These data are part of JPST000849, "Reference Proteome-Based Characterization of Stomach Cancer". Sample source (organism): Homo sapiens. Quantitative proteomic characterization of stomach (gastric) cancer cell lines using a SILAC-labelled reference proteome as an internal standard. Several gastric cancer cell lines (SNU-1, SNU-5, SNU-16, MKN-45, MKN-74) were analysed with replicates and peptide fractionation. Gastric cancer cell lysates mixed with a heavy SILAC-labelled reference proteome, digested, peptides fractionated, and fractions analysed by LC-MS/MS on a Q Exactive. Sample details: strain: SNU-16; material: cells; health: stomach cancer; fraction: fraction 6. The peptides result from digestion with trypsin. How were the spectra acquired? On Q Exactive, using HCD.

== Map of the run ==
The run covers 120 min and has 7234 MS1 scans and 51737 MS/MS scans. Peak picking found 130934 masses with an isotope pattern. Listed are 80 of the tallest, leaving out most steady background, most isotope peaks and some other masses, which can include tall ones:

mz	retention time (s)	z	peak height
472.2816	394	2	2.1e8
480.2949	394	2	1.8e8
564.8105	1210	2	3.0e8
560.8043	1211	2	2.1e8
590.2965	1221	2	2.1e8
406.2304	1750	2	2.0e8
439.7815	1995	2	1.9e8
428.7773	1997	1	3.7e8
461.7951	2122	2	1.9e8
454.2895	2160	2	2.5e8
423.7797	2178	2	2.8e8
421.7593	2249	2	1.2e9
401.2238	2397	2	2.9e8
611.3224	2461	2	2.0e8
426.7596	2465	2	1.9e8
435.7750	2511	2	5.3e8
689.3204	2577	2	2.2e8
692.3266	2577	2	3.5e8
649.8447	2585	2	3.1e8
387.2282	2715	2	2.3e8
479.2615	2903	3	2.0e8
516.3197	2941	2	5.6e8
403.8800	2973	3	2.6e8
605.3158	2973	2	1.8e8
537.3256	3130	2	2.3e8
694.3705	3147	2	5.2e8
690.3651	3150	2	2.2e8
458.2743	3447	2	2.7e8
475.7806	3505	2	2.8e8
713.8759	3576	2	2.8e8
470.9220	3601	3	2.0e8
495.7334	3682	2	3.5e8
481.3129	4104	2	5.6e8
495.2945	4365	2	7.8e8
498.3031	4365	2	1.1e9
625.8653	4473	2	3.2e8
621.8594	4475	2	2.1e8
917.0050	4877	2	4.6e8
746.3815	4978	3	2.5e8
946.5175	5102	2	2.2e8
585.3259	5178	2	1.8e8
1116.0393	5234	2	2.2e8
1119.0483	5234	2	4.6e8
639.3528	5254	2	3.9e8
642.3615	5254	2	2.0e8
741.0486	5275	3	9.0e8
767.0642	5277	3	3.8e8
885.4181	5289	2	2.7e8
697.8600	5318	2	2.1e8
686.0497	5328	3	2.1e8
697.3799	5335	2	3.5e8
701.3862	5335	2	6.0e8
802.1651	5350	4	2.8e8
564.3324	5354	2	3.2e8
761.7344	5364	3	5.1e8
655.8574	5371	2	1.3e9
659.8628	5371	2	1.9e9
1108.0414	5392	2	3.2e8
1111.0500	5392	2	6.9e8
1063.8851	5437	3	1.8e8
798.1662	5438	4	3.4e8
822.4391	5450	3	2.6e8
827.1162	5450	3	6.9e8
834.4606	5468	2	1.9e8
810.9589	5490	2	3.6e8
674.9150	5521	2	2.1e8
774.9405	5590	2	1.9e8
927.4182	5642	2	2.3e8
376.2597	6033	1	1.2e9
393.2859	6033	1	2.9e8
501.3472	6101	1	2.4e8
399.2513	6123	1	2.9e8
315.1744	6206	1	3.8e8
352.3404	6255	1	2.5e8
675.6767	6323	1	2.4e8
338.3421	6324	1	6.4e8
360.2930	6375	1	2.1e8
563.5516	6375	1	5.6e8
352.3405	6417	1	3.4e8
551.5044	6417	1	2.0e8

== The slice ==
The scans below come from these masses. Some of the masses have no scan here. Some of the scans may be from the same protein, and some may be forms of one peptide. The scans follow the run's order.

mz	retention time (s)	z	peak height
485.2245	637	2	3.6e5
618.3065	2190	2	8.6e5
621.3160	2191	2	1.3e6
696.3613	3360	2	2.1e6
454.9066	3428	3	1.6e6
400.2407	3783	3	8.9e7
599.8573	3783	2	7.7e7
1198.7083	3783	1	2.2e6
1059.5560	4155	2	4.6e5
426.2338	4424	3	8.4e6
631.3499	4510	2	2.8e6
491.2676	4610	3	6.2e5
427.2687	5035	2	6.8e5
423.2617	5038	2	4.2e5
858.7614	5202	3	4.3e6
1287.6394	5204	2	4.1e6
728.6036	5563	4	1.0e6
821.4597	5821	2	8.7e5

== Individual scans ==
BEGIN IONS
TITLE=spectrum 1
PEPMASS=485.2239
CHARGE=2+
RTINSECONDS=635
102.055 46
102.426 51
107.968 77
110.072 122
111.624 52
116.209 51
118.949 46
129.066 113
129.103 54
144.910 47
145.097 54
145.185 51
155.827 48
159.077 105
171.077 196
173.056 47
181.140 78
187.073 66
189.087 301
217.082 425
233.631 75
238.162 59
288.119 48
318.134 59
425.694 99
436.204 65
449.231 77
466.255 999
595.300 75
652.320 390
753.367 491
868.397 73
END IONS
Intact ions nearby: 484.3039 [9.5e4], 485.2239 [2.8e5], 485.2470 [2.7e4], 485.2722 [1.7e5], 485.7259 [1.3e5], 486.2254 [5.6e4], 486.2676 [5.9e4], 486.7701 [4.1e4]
Interpreted peaks: 181.140 [y1 +R(+6)]; 238.162 [y2 +G]; 466.255 [y4 +PM]; 233.631 [y4++]; 595.300 [y5 +E]; 652.320 [y6 +G]; 753.367 [y7 +T]; 868.397 [y8 +D]; 217.082 [b2 +TD]; 318.134 [b3 +T]; 449.231 [y4-NH3]; 425.694 [y8-H2O++]; 189.087 [a2]; 159.077 [TG internal]; 187.073 [GE internal]; 288.119 [TGE internal]; 102.055 [immonium E]
Sequence: TDTGEPMGR(+6)
Confidence: high
Source protein: Heat shock protein HSP 90-alpha (HSP90AA1, P07900)

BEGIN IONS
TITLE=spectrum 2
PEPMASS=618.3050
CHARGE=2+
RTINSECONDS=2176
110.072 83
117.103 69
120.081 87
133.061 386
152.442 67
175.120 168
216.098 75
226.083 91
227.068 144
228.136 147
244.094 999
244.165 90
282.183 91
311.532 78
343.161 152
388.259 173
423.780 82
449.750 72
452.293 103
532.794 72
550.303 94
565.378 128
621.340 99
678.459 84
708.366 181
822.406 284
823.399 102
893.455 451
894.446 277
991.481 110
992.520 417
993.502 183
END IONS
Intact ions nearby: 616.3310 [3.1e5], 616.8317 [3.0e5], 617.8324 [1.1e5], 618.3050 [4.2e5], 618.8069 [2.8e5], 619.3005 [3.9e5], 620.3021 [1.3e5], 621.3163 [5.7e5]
Interpreted peaks: 175.120 [y1 +R]; 550.303 [y4 +FVE]; 621.340 [y5 +A]; 708.366 [y6 +S]; 822.406 [y7 +N]; 893.455 [y8 +A]; 992.520 [y9 +V]; 244.094 [b2 +DQ]; 343.161 [b3 +V]; 226.083 [b2-H2O]; 227.068 [b2-NH3]; 216.098 [a2]; 228.136 [QV internal]; 120.081 [immonium F]
Sequence: DQVANSAFVER
Confidence: high
Source protein: Heat shock protein HSP 90-alpha (HSP90AA1, P07900)

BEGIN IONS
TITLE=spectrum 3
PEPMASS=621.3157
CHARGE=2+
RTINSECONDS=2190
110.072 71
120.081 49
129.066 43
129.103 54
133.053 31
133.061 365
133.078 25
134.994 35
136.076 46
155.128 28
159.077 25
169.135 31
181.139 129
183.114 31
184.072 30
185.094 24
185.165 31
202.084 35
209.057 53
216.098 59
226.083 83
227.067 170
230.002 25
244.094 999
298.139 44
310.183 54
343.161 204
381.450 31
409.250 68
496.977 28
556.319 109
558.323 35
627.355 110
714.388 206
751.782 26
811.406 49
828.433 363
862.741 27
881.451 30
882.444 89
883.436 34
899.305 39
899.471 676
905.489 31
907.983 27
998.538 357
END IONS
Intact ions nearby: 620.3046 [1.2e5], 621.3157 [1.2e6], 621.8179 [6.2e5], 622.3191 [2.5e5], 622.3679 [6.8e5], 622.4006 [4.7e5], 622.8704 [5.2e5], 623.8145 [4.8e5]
Compared with scan 2, the neutral mass is about 6.02 Da heavier. Recurring here: that scan's b2 and b3. Shifted by that mass: scan 2's y1 to 181.139, y4 to 556.319, y5 to 627.355, y6 to 714.388, y7 to 828.433.
Interpreted peaks: 181.139 [y1 +R(+6)]; 310.183 [y2 +E]; 409.250 [y3 +V]; 556.319 [y4 +F]; 627.355 [y5 +A]; 714.388 [y6 +S]; 828.433 [y7 +N]; 899.471 [y8 +A]; 998.538 [y9 +V]; 244.094 [b2 +DQ]; 343.161 [b3 +V]; 811.406 [y7-NH3]; 881.451 [y8-H2O]; 882.444 [y8-NH3]; 226.083 [b2-H2O]; 227.067 [b2-NH3]; 216.098 [a2]; 159.077 [SA internal]; 184.072 [NS-H2O internal]; 202.084 [NS internal]; 120.081 [immonium F]
Sequence: DQVANSAFVER(+6)
Confidence: high
Source protein: Heat shock protein HSP 90-alpha (HSP90AA1, P07900)

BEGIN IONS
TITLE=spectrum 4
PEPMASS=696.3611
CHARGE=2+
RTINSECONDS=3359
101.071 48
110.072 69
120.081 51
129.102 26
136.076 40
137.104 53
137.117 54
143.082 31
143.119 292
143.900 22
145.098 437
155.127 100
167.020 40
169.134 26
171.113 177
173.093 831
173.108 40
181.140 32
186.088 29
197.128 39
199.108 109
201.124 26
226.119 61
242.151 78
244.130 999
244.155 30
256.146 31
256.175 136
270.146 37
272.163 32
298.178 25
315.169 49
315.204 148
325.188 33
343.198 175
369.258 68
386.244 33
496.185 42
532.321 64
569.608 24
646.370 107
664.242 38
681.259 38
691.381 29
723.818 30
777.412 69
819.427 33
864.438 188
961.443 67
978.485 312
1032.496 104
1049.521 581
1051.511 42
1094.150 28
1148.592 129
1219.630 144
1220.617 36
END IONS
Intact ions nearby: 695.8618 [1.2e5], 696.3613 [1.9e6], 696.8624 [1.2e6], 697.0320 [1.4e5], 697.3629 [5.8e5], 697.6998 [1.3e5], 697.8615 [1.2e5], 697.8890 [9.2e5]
Interpreted peaks: 155.127 [y1 +K(+8)]; 256.175 [y2 +T]; 369.258 [y3 +L]; 532.321 [y4 +Y]; 646.370 [y5 +N]; 777.412 [y6 +M]; 864.438 [y7 +S]; 978.485 [y8 +N]; 1049.521 [y9 +A]; 1148.592 [y10 +V]; 1219.630 [y11 +A]; 173.093 [b2 +TA]; 244.130 [b3 +A]; 343.198 [b4 +V]; 137.117 [y1-H2O]; 1032.496 [y9-NH3]; 226.119 [b3-H2O]; 325.188 [b4-H2O]; 145.098 [a2]; 315.204 [a4]; 143.082 [AA internal]; 143.119 [AV-CO internal]; 171.113 [AV internal]; 186.088 [AN internal]; 242.151 [AAV internal]; 496.185 [SMNY internal]; 136.076 [immonium Y]
Sequence: TAAVANSMNYLTK(+8)
Confidence: high
Source protein: UDP-glucose:glycoprotein glucosyltransferase 1 (UGGT1, Q9NYU2)

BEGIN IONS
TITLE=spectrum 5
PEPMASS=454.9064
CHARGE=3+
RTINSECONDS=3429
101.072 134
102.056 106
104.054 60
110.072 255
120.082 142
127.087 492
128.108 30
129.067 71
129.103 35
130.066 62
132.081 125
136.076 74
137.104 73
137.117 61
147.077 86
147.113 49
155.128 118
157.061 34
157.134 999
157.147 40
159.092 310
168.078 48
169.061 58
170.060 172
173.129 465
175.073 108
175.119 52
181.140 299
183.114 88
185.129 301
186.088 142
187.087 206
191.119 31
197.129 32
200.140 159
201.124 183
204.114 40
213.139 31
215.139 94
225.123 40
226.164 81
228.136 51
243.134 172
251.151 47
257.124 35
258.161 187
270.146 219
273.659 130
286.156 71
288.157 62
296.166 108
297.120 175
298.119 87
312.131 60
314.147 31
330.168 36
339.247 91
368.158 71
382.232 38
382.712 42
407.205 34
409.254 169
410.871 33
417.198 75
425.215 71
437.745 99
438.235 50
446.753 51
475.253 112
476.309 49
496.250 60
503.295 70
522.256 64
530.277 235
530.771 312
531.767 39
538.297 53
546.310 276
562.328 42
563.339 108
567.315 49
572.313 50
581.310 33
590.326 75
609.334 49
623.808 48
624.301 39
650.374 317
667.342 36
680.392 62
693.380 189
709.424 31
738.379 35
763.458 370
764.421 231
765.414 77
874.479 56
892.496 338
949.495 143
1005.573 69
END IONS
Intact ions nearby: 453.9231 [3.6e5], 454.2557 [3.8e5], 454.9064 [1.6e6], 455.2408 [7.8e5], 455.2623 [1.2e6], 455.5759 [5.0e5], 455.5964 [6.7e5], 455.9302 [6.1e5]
Interpreted peaks: 181.140 [y1 +R(+6)]; 296.166 [y2 +D]; 409.254 [y3 +L]; 546.310 [y4 +H]; 273.659 [y4++]; 693.380 [y5 +F]; 764.421 [y6 +A]; 382.712 [y6++]; 949.495 [y8 +GQ]; 475.253 [y8++]; 286.156 [b2 +VW]; 530.277 [y9-H2O++]; 530.771 [y9-NH3++]; 623.808 [y10-NH3++]; 258.161 [a2]; 257.124 [GQA internal]; 314.147 [QGQ internal]; 101.072 [immonium Q]; 110.072 [immonium H]; 120.082 [immonium F]; 159.092 [immonium W]
Sequence: VWQGQAFHLDR(+6)
Confidence: high
Source protein: Inner nuclear membrane protein Man1 (LEMD3, Q9Y2U8)

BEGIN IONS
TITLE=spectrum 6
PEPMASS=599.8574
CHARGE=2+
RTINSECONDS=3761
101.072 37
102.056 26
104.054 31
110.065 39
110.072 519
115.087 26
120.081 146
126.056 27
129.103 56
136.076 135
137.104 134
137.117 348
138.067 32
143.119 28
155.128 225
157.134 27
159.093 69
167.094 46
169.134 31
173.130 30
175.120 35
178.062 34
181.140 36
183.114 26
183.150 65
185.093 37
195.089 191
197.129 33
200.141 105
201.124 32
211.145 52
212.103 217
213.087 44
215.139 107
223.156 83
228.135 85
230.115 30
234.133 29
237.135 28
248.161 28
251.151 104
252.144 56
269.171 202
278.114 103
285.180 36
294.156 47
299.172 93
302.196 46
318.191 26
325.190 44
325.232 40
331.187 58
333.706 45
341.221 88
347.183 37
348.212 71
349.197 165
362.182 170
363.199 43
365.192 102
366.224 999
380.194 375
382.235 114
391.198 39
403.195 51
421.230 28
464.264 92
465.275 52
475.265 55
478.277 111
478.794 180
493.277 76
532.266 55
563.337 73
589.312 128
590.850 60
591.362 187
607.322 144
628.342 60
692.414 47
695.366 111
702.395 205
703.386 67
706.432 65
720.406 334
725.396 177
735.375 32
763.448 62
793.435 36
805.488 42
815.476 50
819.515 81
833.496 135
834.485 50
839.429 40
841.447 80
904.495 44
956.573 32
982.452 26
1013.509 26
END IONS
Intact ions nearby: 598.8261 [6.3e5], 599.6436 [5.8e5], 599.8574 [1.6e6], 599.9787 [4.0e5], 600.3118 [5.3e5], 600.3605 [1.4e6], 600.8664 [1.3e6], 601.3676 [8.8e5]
Interpreted peaks: 155.128 [y1 +K(+8)]; 269.171 [y2 +N]; 366.224 [y3 +P]; 706.432 [y6 +NLI]; 819.515 [y7 +I]; 956.573 [y8 +H]; 478.794 [y8++]; 380.194 [b3 +ELH]; 493.277 [b4 +I]; 607.322 [b5 +N]; 720.406 [b6 +L]; 833.496 [b7 +I]; 137.117 [y1-H2O]; 252.144 [y2-NH3]; 348.212 [y3-H2O]; 349.197 [y3-NH3]; 362.182 [b3-H2O]; 475.265 [b4-H2O]; 589.312 [b5-H2O]; 702.395 [b6-H2O]; 703.386 [b6-NH3]; 815.476 [b7-H2O]; 102.056 [a1]; 215.139 [a2]; 692.414 [a6]; 590.850 [p-H2O++]; 183.150 [IP-CO internal]; 200.141 [IN-CO internal]; 211.145 [IP internal]; 212.103 [PN internal]; 223.156 [LH-CO internal]; 228.135 [IN internal]; 251.151 [LH internal]; 325.190 [IPN internal]; 341.221 [INL internal]; 365.192 [HIN internal]; 478.277 [LHIN internal]; 110.072 [immonium H]
Sequence: ELHINLIPNK(+8)
Confidence: high
Source protein: Heat shock protein HSP 90-alpha (HSP90AA1, P07900) (or a close relative)

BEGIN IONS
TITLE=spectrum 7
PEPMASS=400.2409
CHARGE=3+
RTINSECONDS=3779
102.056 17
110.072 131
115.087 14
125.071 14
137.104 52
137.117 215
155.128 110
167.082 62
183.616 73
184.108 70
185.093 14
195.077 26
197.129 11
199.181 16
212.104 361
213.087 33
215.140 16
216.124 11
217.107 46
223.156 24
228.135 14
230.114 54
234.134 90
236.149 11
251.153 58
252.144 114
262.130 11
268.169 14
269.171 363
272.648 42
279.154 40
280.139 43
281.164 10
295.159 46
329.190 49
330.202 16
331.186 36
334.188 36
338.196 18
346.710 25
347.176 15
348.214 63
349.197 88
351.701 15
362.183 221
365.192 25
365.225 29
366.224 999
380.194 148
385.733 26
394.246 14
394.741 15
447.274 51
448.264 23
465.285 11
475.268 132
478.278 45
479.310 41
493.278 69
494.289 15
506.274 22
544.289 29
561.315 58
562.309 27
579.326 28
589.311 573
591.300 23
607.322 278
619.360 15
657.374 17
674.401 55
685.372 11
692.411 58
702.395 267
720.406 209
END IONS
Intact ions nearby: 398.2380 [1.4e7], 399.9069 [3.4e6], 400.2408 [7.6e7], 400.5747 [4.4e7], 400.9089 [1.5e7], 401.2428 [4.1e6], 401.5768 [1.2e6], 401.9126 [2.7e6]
Same neutral mass as scan 6, in a different charge state and at about the same time. Shared peaks include scan 6's b3, b4, b5, b6, y1, y2 and y3.
Interpreted peaks: 155.128 [y1 +K(+8)]; 269.171 [y2 +N]; 366.224 [y3 +P]; 183.616 [y3++]; 479.310 [y4 +I]; 380.194 [b3 +ELH]; 493.278 [b4 +I]; 607.322 [b5 +N]; 720.406 [b6 +L]; 137.117 [y1-H2O]; 252.144 [y2-NH3]; 348.214 [y3-H2O]; 349.197 [y3-NH3]; 362.183 [b3-H2O]; 475.268 [b4-H2O]; 589.311 [b5-H2O]; 295.159 [b5-H2O++]; 702.395 [b6-H2O]; 351.701 [b6-H2O++]; 102.056 [a1]; 215.140 [a2]; 465.285 [a4]; 579.326 [a5]; 692.411 [a6]; 184.108 [PN-CO internal]; 212.104 [PN internal]; 223.156 [LH-CO internal]; 228.135 [IN internal]; 251.153 [LH internal]; 365.192 [HIN internal]; 478.278 [LHIN internal]; 110.072 [immonium H]
Sequence: ELHINLIPNK(+8)
Confidence: high
Source protein: Heat shock protein HSP 90-alpha (HSP90AA1, P07900) (or a close relative)

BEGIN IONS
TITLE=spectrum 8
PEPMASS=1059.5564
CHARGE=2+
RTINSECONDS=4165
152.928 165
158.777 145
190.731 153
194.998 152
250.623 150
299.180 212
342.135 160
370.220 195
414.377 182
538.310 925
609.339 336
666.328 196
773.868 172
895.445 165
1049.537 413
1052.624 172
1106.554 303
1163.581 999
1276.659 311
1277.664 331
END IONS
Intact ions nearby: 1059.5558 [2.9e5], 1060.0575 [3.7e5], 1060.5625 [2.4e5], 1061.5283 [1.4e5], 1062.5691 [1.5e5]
Interpreted peaks: 299.180 [y3 +GSK(+8)]; 370.220 [y4 +A]; 538.310 [y6 +PA]; 609.339 [y7 +A]; 1049.537 [y13]; 1106.554 [y14 +G]; 1163.581 [y15 +G]; 1276.659 [y16 +L]; 1277.664 [y16 13C]
Sequence: ISASGPESLLGGPGGASAAPAAGSK(+8)
Confidence: fairly high
Source protein: Inner nuclear membrane protein Man1 (LEMD3, Q9Y2U8)

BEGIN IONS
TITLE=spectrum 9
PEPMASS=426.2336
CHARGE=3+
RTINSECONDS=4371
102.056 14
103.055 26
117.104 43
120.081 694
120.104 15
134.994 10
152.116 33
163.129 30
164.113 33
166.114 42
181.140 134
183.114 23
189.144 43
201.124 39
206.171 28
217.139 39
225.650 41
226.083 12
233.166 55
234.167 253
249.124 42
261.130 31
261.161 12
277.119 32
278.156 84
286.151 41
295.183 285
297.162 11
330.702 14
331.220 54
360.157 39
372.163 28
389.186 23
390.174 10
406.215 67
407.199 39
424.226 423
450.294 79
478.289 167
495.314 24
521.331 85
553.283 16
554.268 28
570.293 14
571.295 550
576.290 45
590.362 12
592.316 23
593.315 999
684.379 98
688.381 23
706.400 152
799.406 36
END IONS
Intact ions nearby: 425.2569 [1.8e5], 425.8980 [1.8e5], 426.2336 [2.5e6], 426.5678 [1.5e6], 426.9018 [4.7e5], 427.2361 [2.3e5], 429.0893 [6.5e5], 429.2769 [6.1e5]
Interpreted peaks: 181.140 [y1 +R(+6)]; 295.183 [y2 +N]; 424.226 [y3 +E]; 571.295 [y4 +F]; 286.151 [y4++]; 684.379 [y5 +L]; 799.406 [y6 +D]; 234.167 [b2 +R(+6)A]; 331.220 [b3 +P]; 166.114 [b3++]; 478.289 [b4 +F]; 593.315 [b5 +D]; 297.162 [b5++]; 706.400 [b6 +L]; 163.129 [y1-H2O]; 164.113 [y1-NH3]; 278.156 [y2-NH3]; 406.215 [y3-H2O]; 407.199 [y3-NH3]; 553.283 [y4-H2O]; 554.268 [y4-NH3]; 217.139 [b2-NH3]; 576.290 [b5-NH3]; 206.171 [a2]; 450.294 [a4]; 233.166 [LF-CO internal]; 249.124 [FE-CO internal]; 261.161 [LF internal]; 277.119 [FE internal]; 360.157 [PFD internal]; 102.056 [immonium E]; 120.081 [immonium F]
Sequence: R(+6)APFDLFENR(+6)
Confidence: high
Source protein: Heat shock protein HSP 90-alpha (HSP90AA1, P07900)

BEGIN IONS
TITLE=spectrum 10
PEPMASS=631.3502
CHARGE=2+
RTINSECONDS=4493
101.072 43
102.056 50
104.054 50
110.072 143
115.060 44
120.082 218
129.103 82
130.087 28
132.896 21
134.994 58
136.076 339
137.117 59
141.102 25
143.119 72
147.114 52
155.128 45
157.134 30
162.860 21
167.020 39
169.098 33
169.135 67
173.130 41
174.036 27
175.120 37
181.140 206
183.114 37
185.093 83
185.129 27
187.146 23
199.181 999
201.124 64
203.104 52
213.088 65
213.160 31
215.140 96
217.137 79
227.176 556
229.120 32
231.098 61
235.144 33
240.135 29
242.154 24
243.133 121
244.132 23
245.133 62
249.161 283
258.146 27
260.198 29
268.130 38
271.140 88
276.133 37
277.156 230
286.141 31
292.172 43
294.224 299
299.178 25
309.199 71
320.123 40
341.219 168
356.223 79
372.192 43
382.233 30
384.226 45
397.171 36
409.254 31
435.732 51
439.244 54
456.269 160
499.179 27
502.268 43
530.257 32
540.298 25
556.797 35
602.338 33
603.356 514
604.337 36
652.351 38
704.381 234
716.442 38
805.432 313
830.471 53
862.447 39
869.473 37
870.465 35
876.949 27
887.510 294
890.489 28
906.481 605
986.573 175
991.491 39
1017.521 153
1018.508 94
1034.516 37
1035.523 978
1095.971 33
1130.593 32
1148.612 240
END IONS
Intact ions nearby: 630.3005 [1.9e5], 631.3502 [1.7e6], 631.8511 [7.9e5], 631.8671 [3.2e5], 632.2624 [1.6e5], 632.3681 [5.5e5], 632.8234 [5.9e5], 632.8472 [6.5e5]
Interpreted peaks: 181.140 [y1 +R(+6)]; 309.199 [y2 +Q]; 456.269 [y3 +F]; 704.381 [y5 +TF]; 805.432 [y6 +T]; 906.481 [y7 +T]; 1035.523 [y8 +E]; 1148.612 [y9 +L]; 227.176 [b2 +IL]; 356.223 [b3 +E]; 292.172 [y2-NH3]; 439.244 [y3-NH3]; 1017.521 [y8-H2O]; 1130.593 [y9-H2O]; 199.181 [a2]; 185.093 [TT-H2O internal]; 203.104 [TT internal]; 213.088 [ET-H2O internal]; 215.140 [LE-CO internal]; 231.098 [ET internal]; 243.133 [LE internal]; 276.133 [FQ internal]; 101.072 [immonium Q]; 102.056 [immonium E]; 120.082 [immonium F]
Sequence: ILETTTFFQR(+6)
Confidence: high
Source protein: UDP-glucose:glycoprotein glucosyltransferase 1 (UGGT1, Q9NYU2)

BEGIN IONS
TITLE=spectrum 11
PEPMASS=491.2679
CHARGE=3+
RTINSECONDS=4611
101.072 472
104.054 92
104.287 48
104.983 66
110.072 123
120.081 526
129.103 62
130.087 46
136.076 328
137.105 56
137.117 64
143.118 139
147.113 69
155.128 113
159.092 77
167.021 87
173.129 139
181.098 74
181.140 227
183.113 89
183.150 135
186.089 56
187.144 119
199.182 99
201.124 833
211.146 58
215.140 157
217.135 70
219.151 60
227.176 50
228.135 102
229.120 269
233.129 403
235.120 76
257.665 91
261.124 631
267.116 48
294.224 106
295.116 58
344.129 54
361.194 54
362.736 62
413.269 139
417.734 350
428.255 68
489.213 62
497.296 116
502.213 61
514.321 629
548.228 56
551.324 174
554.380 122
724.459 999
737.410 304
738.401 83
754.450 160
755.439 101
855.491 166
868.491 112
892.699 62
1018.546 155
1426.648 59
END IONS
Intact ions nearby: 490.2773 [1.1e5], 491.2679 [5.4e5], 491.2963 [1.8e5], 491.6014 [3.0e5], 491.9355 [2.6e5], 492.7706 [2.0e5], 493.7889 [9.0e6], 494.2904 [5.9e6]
Interpreted peaks: 181.140 [y1 +R(+6)]; 514.321 [y4 +PHV]; 257.665 [y4++]; 724.459 [y6 +PI]; 362.736 [y6++]; 855.491 [y7 +M]; 428.255 [y7++]; 229.120 [b2 +DL]; 497.296 [y4-NH3]; 201.124 [a2]; 101.072 [immonium Q]; 104.054 [immonium M]; 110.072 [immonium H]; 136.076 [immonium Y]
Sequence: DLQPYMPIPHVR(+6)
Confidence: high
Source protein: Inner nuclear membrane protein Man1 (LEMD3, Q9Y2U8)

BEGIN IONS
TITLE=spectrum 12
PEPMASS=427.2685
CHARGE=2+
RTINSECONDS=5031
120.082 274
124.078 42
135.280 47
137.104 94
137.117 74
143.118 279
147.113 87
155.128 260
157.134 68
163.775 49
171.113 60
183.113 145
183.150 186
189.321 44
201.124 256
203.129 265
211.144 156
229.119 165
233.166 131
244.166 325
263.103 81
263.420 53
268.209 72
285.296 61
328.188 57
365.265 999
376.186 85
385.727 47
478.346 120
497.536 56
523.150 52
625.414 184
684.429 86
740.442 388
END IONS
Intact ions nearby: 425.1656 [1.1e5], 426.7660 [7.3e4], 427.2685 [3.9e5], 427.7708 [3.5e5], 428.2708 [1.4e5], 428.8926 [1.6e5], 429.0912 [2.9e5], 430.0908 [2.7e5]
Interpreted peaks: 155.128 [y1 +K(+8)]; 268.209 [y2 +L]; 365.265 [y3 +P]; 478.346 [y4 +L]; 625.414 [y5 +F]; 740.442 [y6 +D]; 229.119 [b2 +LD]; 376.186 [b3 +F]; 137.117 [y1-H2O]; 201.124 [a2]; 183.150 [LP-CO internal]; 211.144 [LP internal]; 263.103 [DF internal]; 120.082 [immonium F]
Sequence: LDFLPLK(+8)
Confidence: high
Source protein: AN1-type zinc finger protein 2B (ZFAND2B, Q8WV99)

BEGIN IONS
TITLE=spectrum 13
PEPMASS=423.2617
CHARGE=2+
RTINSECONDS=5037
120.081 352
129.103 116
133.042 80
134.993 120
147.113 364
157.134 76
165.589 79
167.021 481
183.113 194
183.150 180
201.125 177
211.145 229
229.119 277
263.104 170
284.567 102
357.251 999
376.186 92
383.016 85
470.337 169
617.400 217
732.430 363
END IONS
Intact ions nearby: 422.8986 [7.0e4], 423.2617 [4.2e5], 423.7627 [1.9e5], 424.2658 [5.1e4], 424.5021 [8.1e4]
Compared with scan 12, this peptide measures about 8.01 Da lighter. The peaks in common include that scan's b2 and b3. Shifted by that mass: scan 12's y1 to 147.113, y3 to 357.251, y4 to 470.337, y5 to 617.400, y6 to 732.430.
Interpreted peaks: 147.113 [y1 +K]; 357.251 [y3 +PL]; 470.337 [y4 +L]; 617.400 [y5 +F]; 732.430 [y6 +D]; 229.119 [b2 +LD]; 376.186 [b3 +F]; 129.103 [y1-H2O]; 201.125 [a2]; 183.150 [LP-CO internal]; 211.145 [LP internal]; 263.104 [DF internal]; 120.081 [immonium F]
Sequence: LDFLPLK
Confidence: high
Source protein: AN1-type zinc finger protein 2B (ZFAND2B, Q8WV99)

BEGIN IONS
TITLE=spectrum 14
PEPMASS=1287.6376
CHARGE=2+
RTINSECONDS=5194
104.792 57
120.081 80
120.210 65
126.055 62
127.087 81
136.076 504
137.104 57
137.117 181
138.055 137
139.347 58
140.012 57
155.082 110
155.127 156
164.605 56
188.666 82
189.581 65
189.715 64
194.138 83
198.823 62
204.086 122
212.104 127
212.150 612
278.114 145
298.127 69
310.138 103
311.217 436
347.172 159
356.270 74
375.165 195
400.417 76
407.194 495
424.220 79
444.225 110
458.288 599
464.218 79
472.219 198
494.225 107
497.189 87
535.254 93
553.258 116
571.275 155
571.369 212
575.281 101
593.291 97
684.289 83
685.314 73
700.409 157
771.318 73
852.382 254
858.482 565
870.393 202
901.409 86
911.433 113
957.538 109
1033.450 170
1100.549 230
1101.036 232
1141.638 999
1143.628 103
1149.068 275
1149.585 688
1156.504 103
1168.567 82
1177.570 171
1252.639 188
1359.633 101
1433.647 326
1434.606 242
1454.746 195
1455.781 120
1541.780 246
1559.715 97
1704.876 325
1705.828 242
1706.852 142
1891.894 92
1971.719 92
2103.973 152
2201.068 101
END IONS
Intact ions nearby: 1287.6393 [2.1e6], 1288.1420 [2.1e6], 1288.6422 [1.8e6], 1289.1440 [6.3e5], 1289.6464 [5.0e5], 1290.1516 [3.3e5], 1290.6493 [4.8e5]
Interpreted peaks: 155.127 [y1 +K(+8)]; 212.150 [y2 +G]; 311.217 [y3 +V]; 458.288 [y4 +F]; 571.369 [y5 +I]; 700.409 [y6 +E]; 858.482 [y8 +GT]; 957.538 [y9 +V]; 1141.638 [y11 +PS]; 1454.746 [y14 +GQQ]; 1541.780 [y15 +S]; 1704.876 [y16 +Y]; 1100.549 [y21++]; 1149.068 [y22++ +P]; 1177.570 [y23++ +G]; 278.114 [b3 +YGG]; 375.165 [b4 +P]; 472.219 [b5 +P]; 684.289 [b7 +PD]; 771.318 [b8 +S]; 870.393 [b9 +V]; 1033.450 [b10 +Y]; 1433.647 [b14]; 137.117 [y1-H2O]; 194.138 [y2-H2O]; 1168.567 [y23-H2O++]; 852.382 [b9-H2O]; 347.172 [a4]; 444.225 [a5]; 127.087 [GP-CO internal]; 155.082 [GP internal]; 212.104 [GGP internal]; 310.138 [PPD internal]; 407.194 [PPPD internal]; 494.225 [PPPDS internal]; 593.291 [PPPDSV internal]; 120.081 [immonium F]; 136.076 [immonium Y]
Sequence: YGGPPPDSVYSGQQPSVGTEIFVGK(+8)
Confidence: high
Source protein: Heterogeneous nuclear ribonucleoprotein Q (SYNCRIP, O60506)

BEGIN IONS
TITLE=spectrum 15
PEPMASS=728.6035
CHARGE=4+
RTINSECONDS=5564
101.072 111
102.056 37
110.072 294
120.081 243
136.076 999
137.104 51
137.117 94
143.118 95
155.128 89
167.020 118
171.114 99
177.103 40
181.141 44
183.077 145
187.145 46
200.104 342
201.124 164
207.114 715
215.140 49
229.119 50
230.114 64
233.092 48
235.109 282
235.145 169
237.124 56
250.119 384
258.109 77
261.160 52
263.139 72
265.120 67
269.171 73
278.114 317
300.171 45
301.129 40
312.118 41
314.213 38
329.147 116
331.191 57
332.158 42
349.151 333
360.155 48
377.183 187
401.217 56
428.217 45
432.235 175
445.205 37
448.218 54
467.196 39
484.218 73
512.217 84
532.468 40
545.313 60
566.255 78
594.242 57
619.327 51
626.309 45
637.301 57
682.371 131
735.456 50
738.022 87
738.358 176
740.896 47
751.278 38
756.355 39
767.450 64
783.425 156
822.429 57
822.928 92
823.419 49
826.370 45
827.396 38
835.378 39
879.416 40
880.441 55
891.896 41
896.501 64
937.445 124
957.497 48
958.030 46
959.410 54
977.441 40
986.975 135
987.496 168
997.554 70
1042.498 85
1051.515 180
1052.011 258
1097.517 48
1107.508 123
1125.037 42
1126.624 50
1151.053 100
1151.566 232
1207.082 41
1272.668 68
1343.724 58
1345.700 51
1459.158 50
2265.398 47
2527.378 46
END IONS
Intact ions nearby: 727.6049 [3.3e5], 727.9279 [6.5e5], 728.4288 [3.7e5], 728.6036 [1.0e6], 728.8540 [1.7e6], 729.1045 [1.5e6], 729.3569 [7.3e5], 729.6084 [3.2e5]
Interpreted peaks: 155.128 [y1 +K(+8)]; 269.171 [y2 +N]; 432.235 [y3 +Y]; 545.313 [y4 +I]; 682.371 [y5 +H]; 783.425 [y6 +T]; 896.501 [y7 +L]; 997.554 [y8 +T]; 1272.668 [y10 +FQ]; 1343.724 [y11 +A]; 740.896 [y12++ +H]; 822.429 [y13++ +Y]; 937.445 [y15++ +DD]; 986.975 [y16++ +V]; 1051.515 [y17++ +E]; 1151.053 [y19++ +AQ]; 235.109 [b2 +AY]; 349.151 [b3 +N]; 512.217 [b4 +Y]; 827.396 [b21+++]; 137.117 [y1-H2O]; 1042.498 [y17-H2O++]; 207.114 [a2]; 484.218 [a4]; 143.118 [VA-CO internal]; 171.114 [VA internal]; 187.145 [TL-CO internal]; 200.104 [AQ internal]; 201.124 [EV-CO internal]; 215.140 [TL internal]; 229.119 [EV internal]; 230.114 [QT internal]; 235.145 [YV-CO internal]; 250.119 [YN-CO internal]; 258.109 [QE internal]; 263.139 [YV internal]; 278.114 [YN internal]; 301.129 [YH internal]; 329.147 [AQE internal]; 377.183 [NYV internal]; 428.217 [VAQE internal]; 448.218 [NYVA internal]; 101.072 [immonium Q]; 102.056 [immonium E]; 110.072 [immonium H]; 120.081 [immonium F]; 136.076 [immonium Y]; 822.928 [y13++ 13C]; 1052.011 [y17++ 13C]
Sequence: AYNYVAQEVDDYHAFQTLTHIYNK(+8)
Confidence: high
Source protein: UDP-glucose:glycoprotein glucosyltransferase 1 (UGGT1, Q9NYU2)

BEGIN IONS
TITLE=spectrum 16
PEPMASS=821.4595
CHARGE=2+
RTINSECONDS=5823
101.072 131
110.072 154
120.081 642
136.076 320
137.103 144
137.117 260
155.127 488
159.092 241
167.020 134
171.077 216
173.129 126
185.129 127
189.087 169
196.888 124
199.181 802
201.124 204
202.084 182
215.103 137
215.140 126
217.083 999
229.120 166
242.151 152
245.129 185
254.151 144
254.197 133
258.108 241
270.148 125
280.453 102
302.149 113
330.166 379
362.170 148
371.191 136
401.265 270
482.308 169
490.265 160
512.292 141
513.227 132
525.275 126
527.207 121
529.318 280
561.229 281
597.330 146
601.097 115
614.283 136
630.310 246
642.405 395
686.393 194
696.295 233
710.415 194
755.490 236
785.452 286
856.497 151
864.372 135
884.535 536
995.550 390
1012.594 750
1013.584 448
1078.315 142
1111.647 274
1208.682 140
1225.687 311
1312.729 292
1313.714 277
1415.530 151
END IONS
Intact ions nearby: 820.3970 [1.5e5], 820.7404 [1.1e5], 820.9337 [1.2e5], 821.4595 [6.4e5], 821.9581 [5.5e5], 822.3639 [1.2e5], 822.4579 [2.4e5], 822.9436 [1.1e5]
Interpreted peaks: 155.127 [y1 +K(+8)]; 254.197 [y2 +V]; 401.265 [y3 +F]; 529.318 [y4 +Q]; 642.405 [y5 +L]; 755.490 [y6 +L]; 884.535 [y7 +E]; 1012.594 [y8 +Q]; 1111.647 [y9 +V]; 1225.687 [y10 +N]; 1312.729 [y11 +S]; 217.083 [b2 +TD]; 330.166 [b3 +L]; 630.310 [b6 +SNV]; 137.117 [y1-H2O]; 512.292 [y4-NH3]; 995.550 [y8-NH3]; 1208.682 [y10-NH3]; 513.227 [b5-H2O]; 189.087 [a2]; 173.129 [LS-CO internal]; 201.124 [LS internal]; 202.084 [SN internal]; 229.120 [DL internal]; 242.151 [LQ internal]; 258.108 [QE internal]; 371.191 [QEL internal]; 101.072 [immonium Q]; 120.081 [immonium F]
Sequence: TDLSNVQELLQFVK(+8)
Confidence: fairly high
Source protein: Protein O-glucosyltransferase 1 (POGLUT1, Q8NBL1)

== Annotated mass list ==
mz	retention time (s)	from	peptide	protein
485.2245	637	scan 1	TDTGEPMGR(+6)	HSP90AA1
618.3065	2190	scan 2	DQVANSAFVER	HSP90AA1
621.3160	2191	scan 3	DQVANSAFVER(+6)	HSP90AA1
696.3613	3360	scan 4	TAAVANSMNYLTK(+8)	UGGT1
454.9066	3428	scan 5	VWQGQAFHLDR(+6)	LEMD3
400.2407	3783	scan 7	ELHINLIPNK(+8)	HSP90AA1 (or a close relative)
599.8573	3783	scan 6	ELHINLIPNK(+8)	HSP90AA1 (or a close relative)
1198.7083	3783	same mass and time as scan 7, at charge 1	ELHINLIPNK(+8)	HSP90AA1 (or a close relative)
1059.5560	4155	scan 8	ISASGPESLLGGPGGASAAPAAGSK(+8)	LEMD3
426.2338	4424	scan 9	R(+6)APFDLFENR(+6)	HSP90AA1
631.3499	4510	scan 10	ILETTTFFQR(+6)	UGGT1
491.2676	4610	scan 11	DLQPYMPIPHVR(+6)	LEMD3
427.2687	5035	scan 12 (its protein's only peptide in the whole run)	LDFLPLK(+8)	ZFAND2B (rests on one peptide)
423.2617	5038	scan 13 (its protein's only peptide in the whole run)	LDFLPLK	ZFAND2B (rests on one peptide)
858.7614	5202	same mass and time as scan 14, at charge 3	YGGPPPDSVYSGQQPSVGTEIFVGK(+8)	SYNCRIP
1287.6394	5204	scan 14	YGGPPPDSVYSGQQPSVGTEIFVGK(+8)	SYNCRIP
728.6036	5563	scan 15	AYNYVAQEVDDYHAFQTLTHIYNK(+8)	UGGT1
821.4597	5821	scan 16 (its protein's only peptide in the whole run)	TDLSNVQELLQFVK(+8)	POGLUT1 (rests on one peptide)

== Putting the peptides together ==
- Scans 1, 2, 3, 6, 7 and 9: 4 peptides of Heat shock protein HSP 90-alpha (HSP90AA1, P07900). These scans cover residues 75-84, 174-182, 346-355 and 500-510 of its 732 residues. 1 of the peptides could also come from a close relative.
- Scans 4, 10 and 15: 3 peptides of UDP-glucose:glycoprotein glucosyltransferase 1 (UGGT1, Q9NYU2). These scans cover residues 554-577, 659-668 and 732-744 of its 1555 residues.
- Scans 5, 8 and 11: 3 peptides of Inner nuclear membrane protein Man1 (LEMD3, Q9Y2U8). These scans cover residues 110-134, 689-700 and 764-774 of its 911 residues.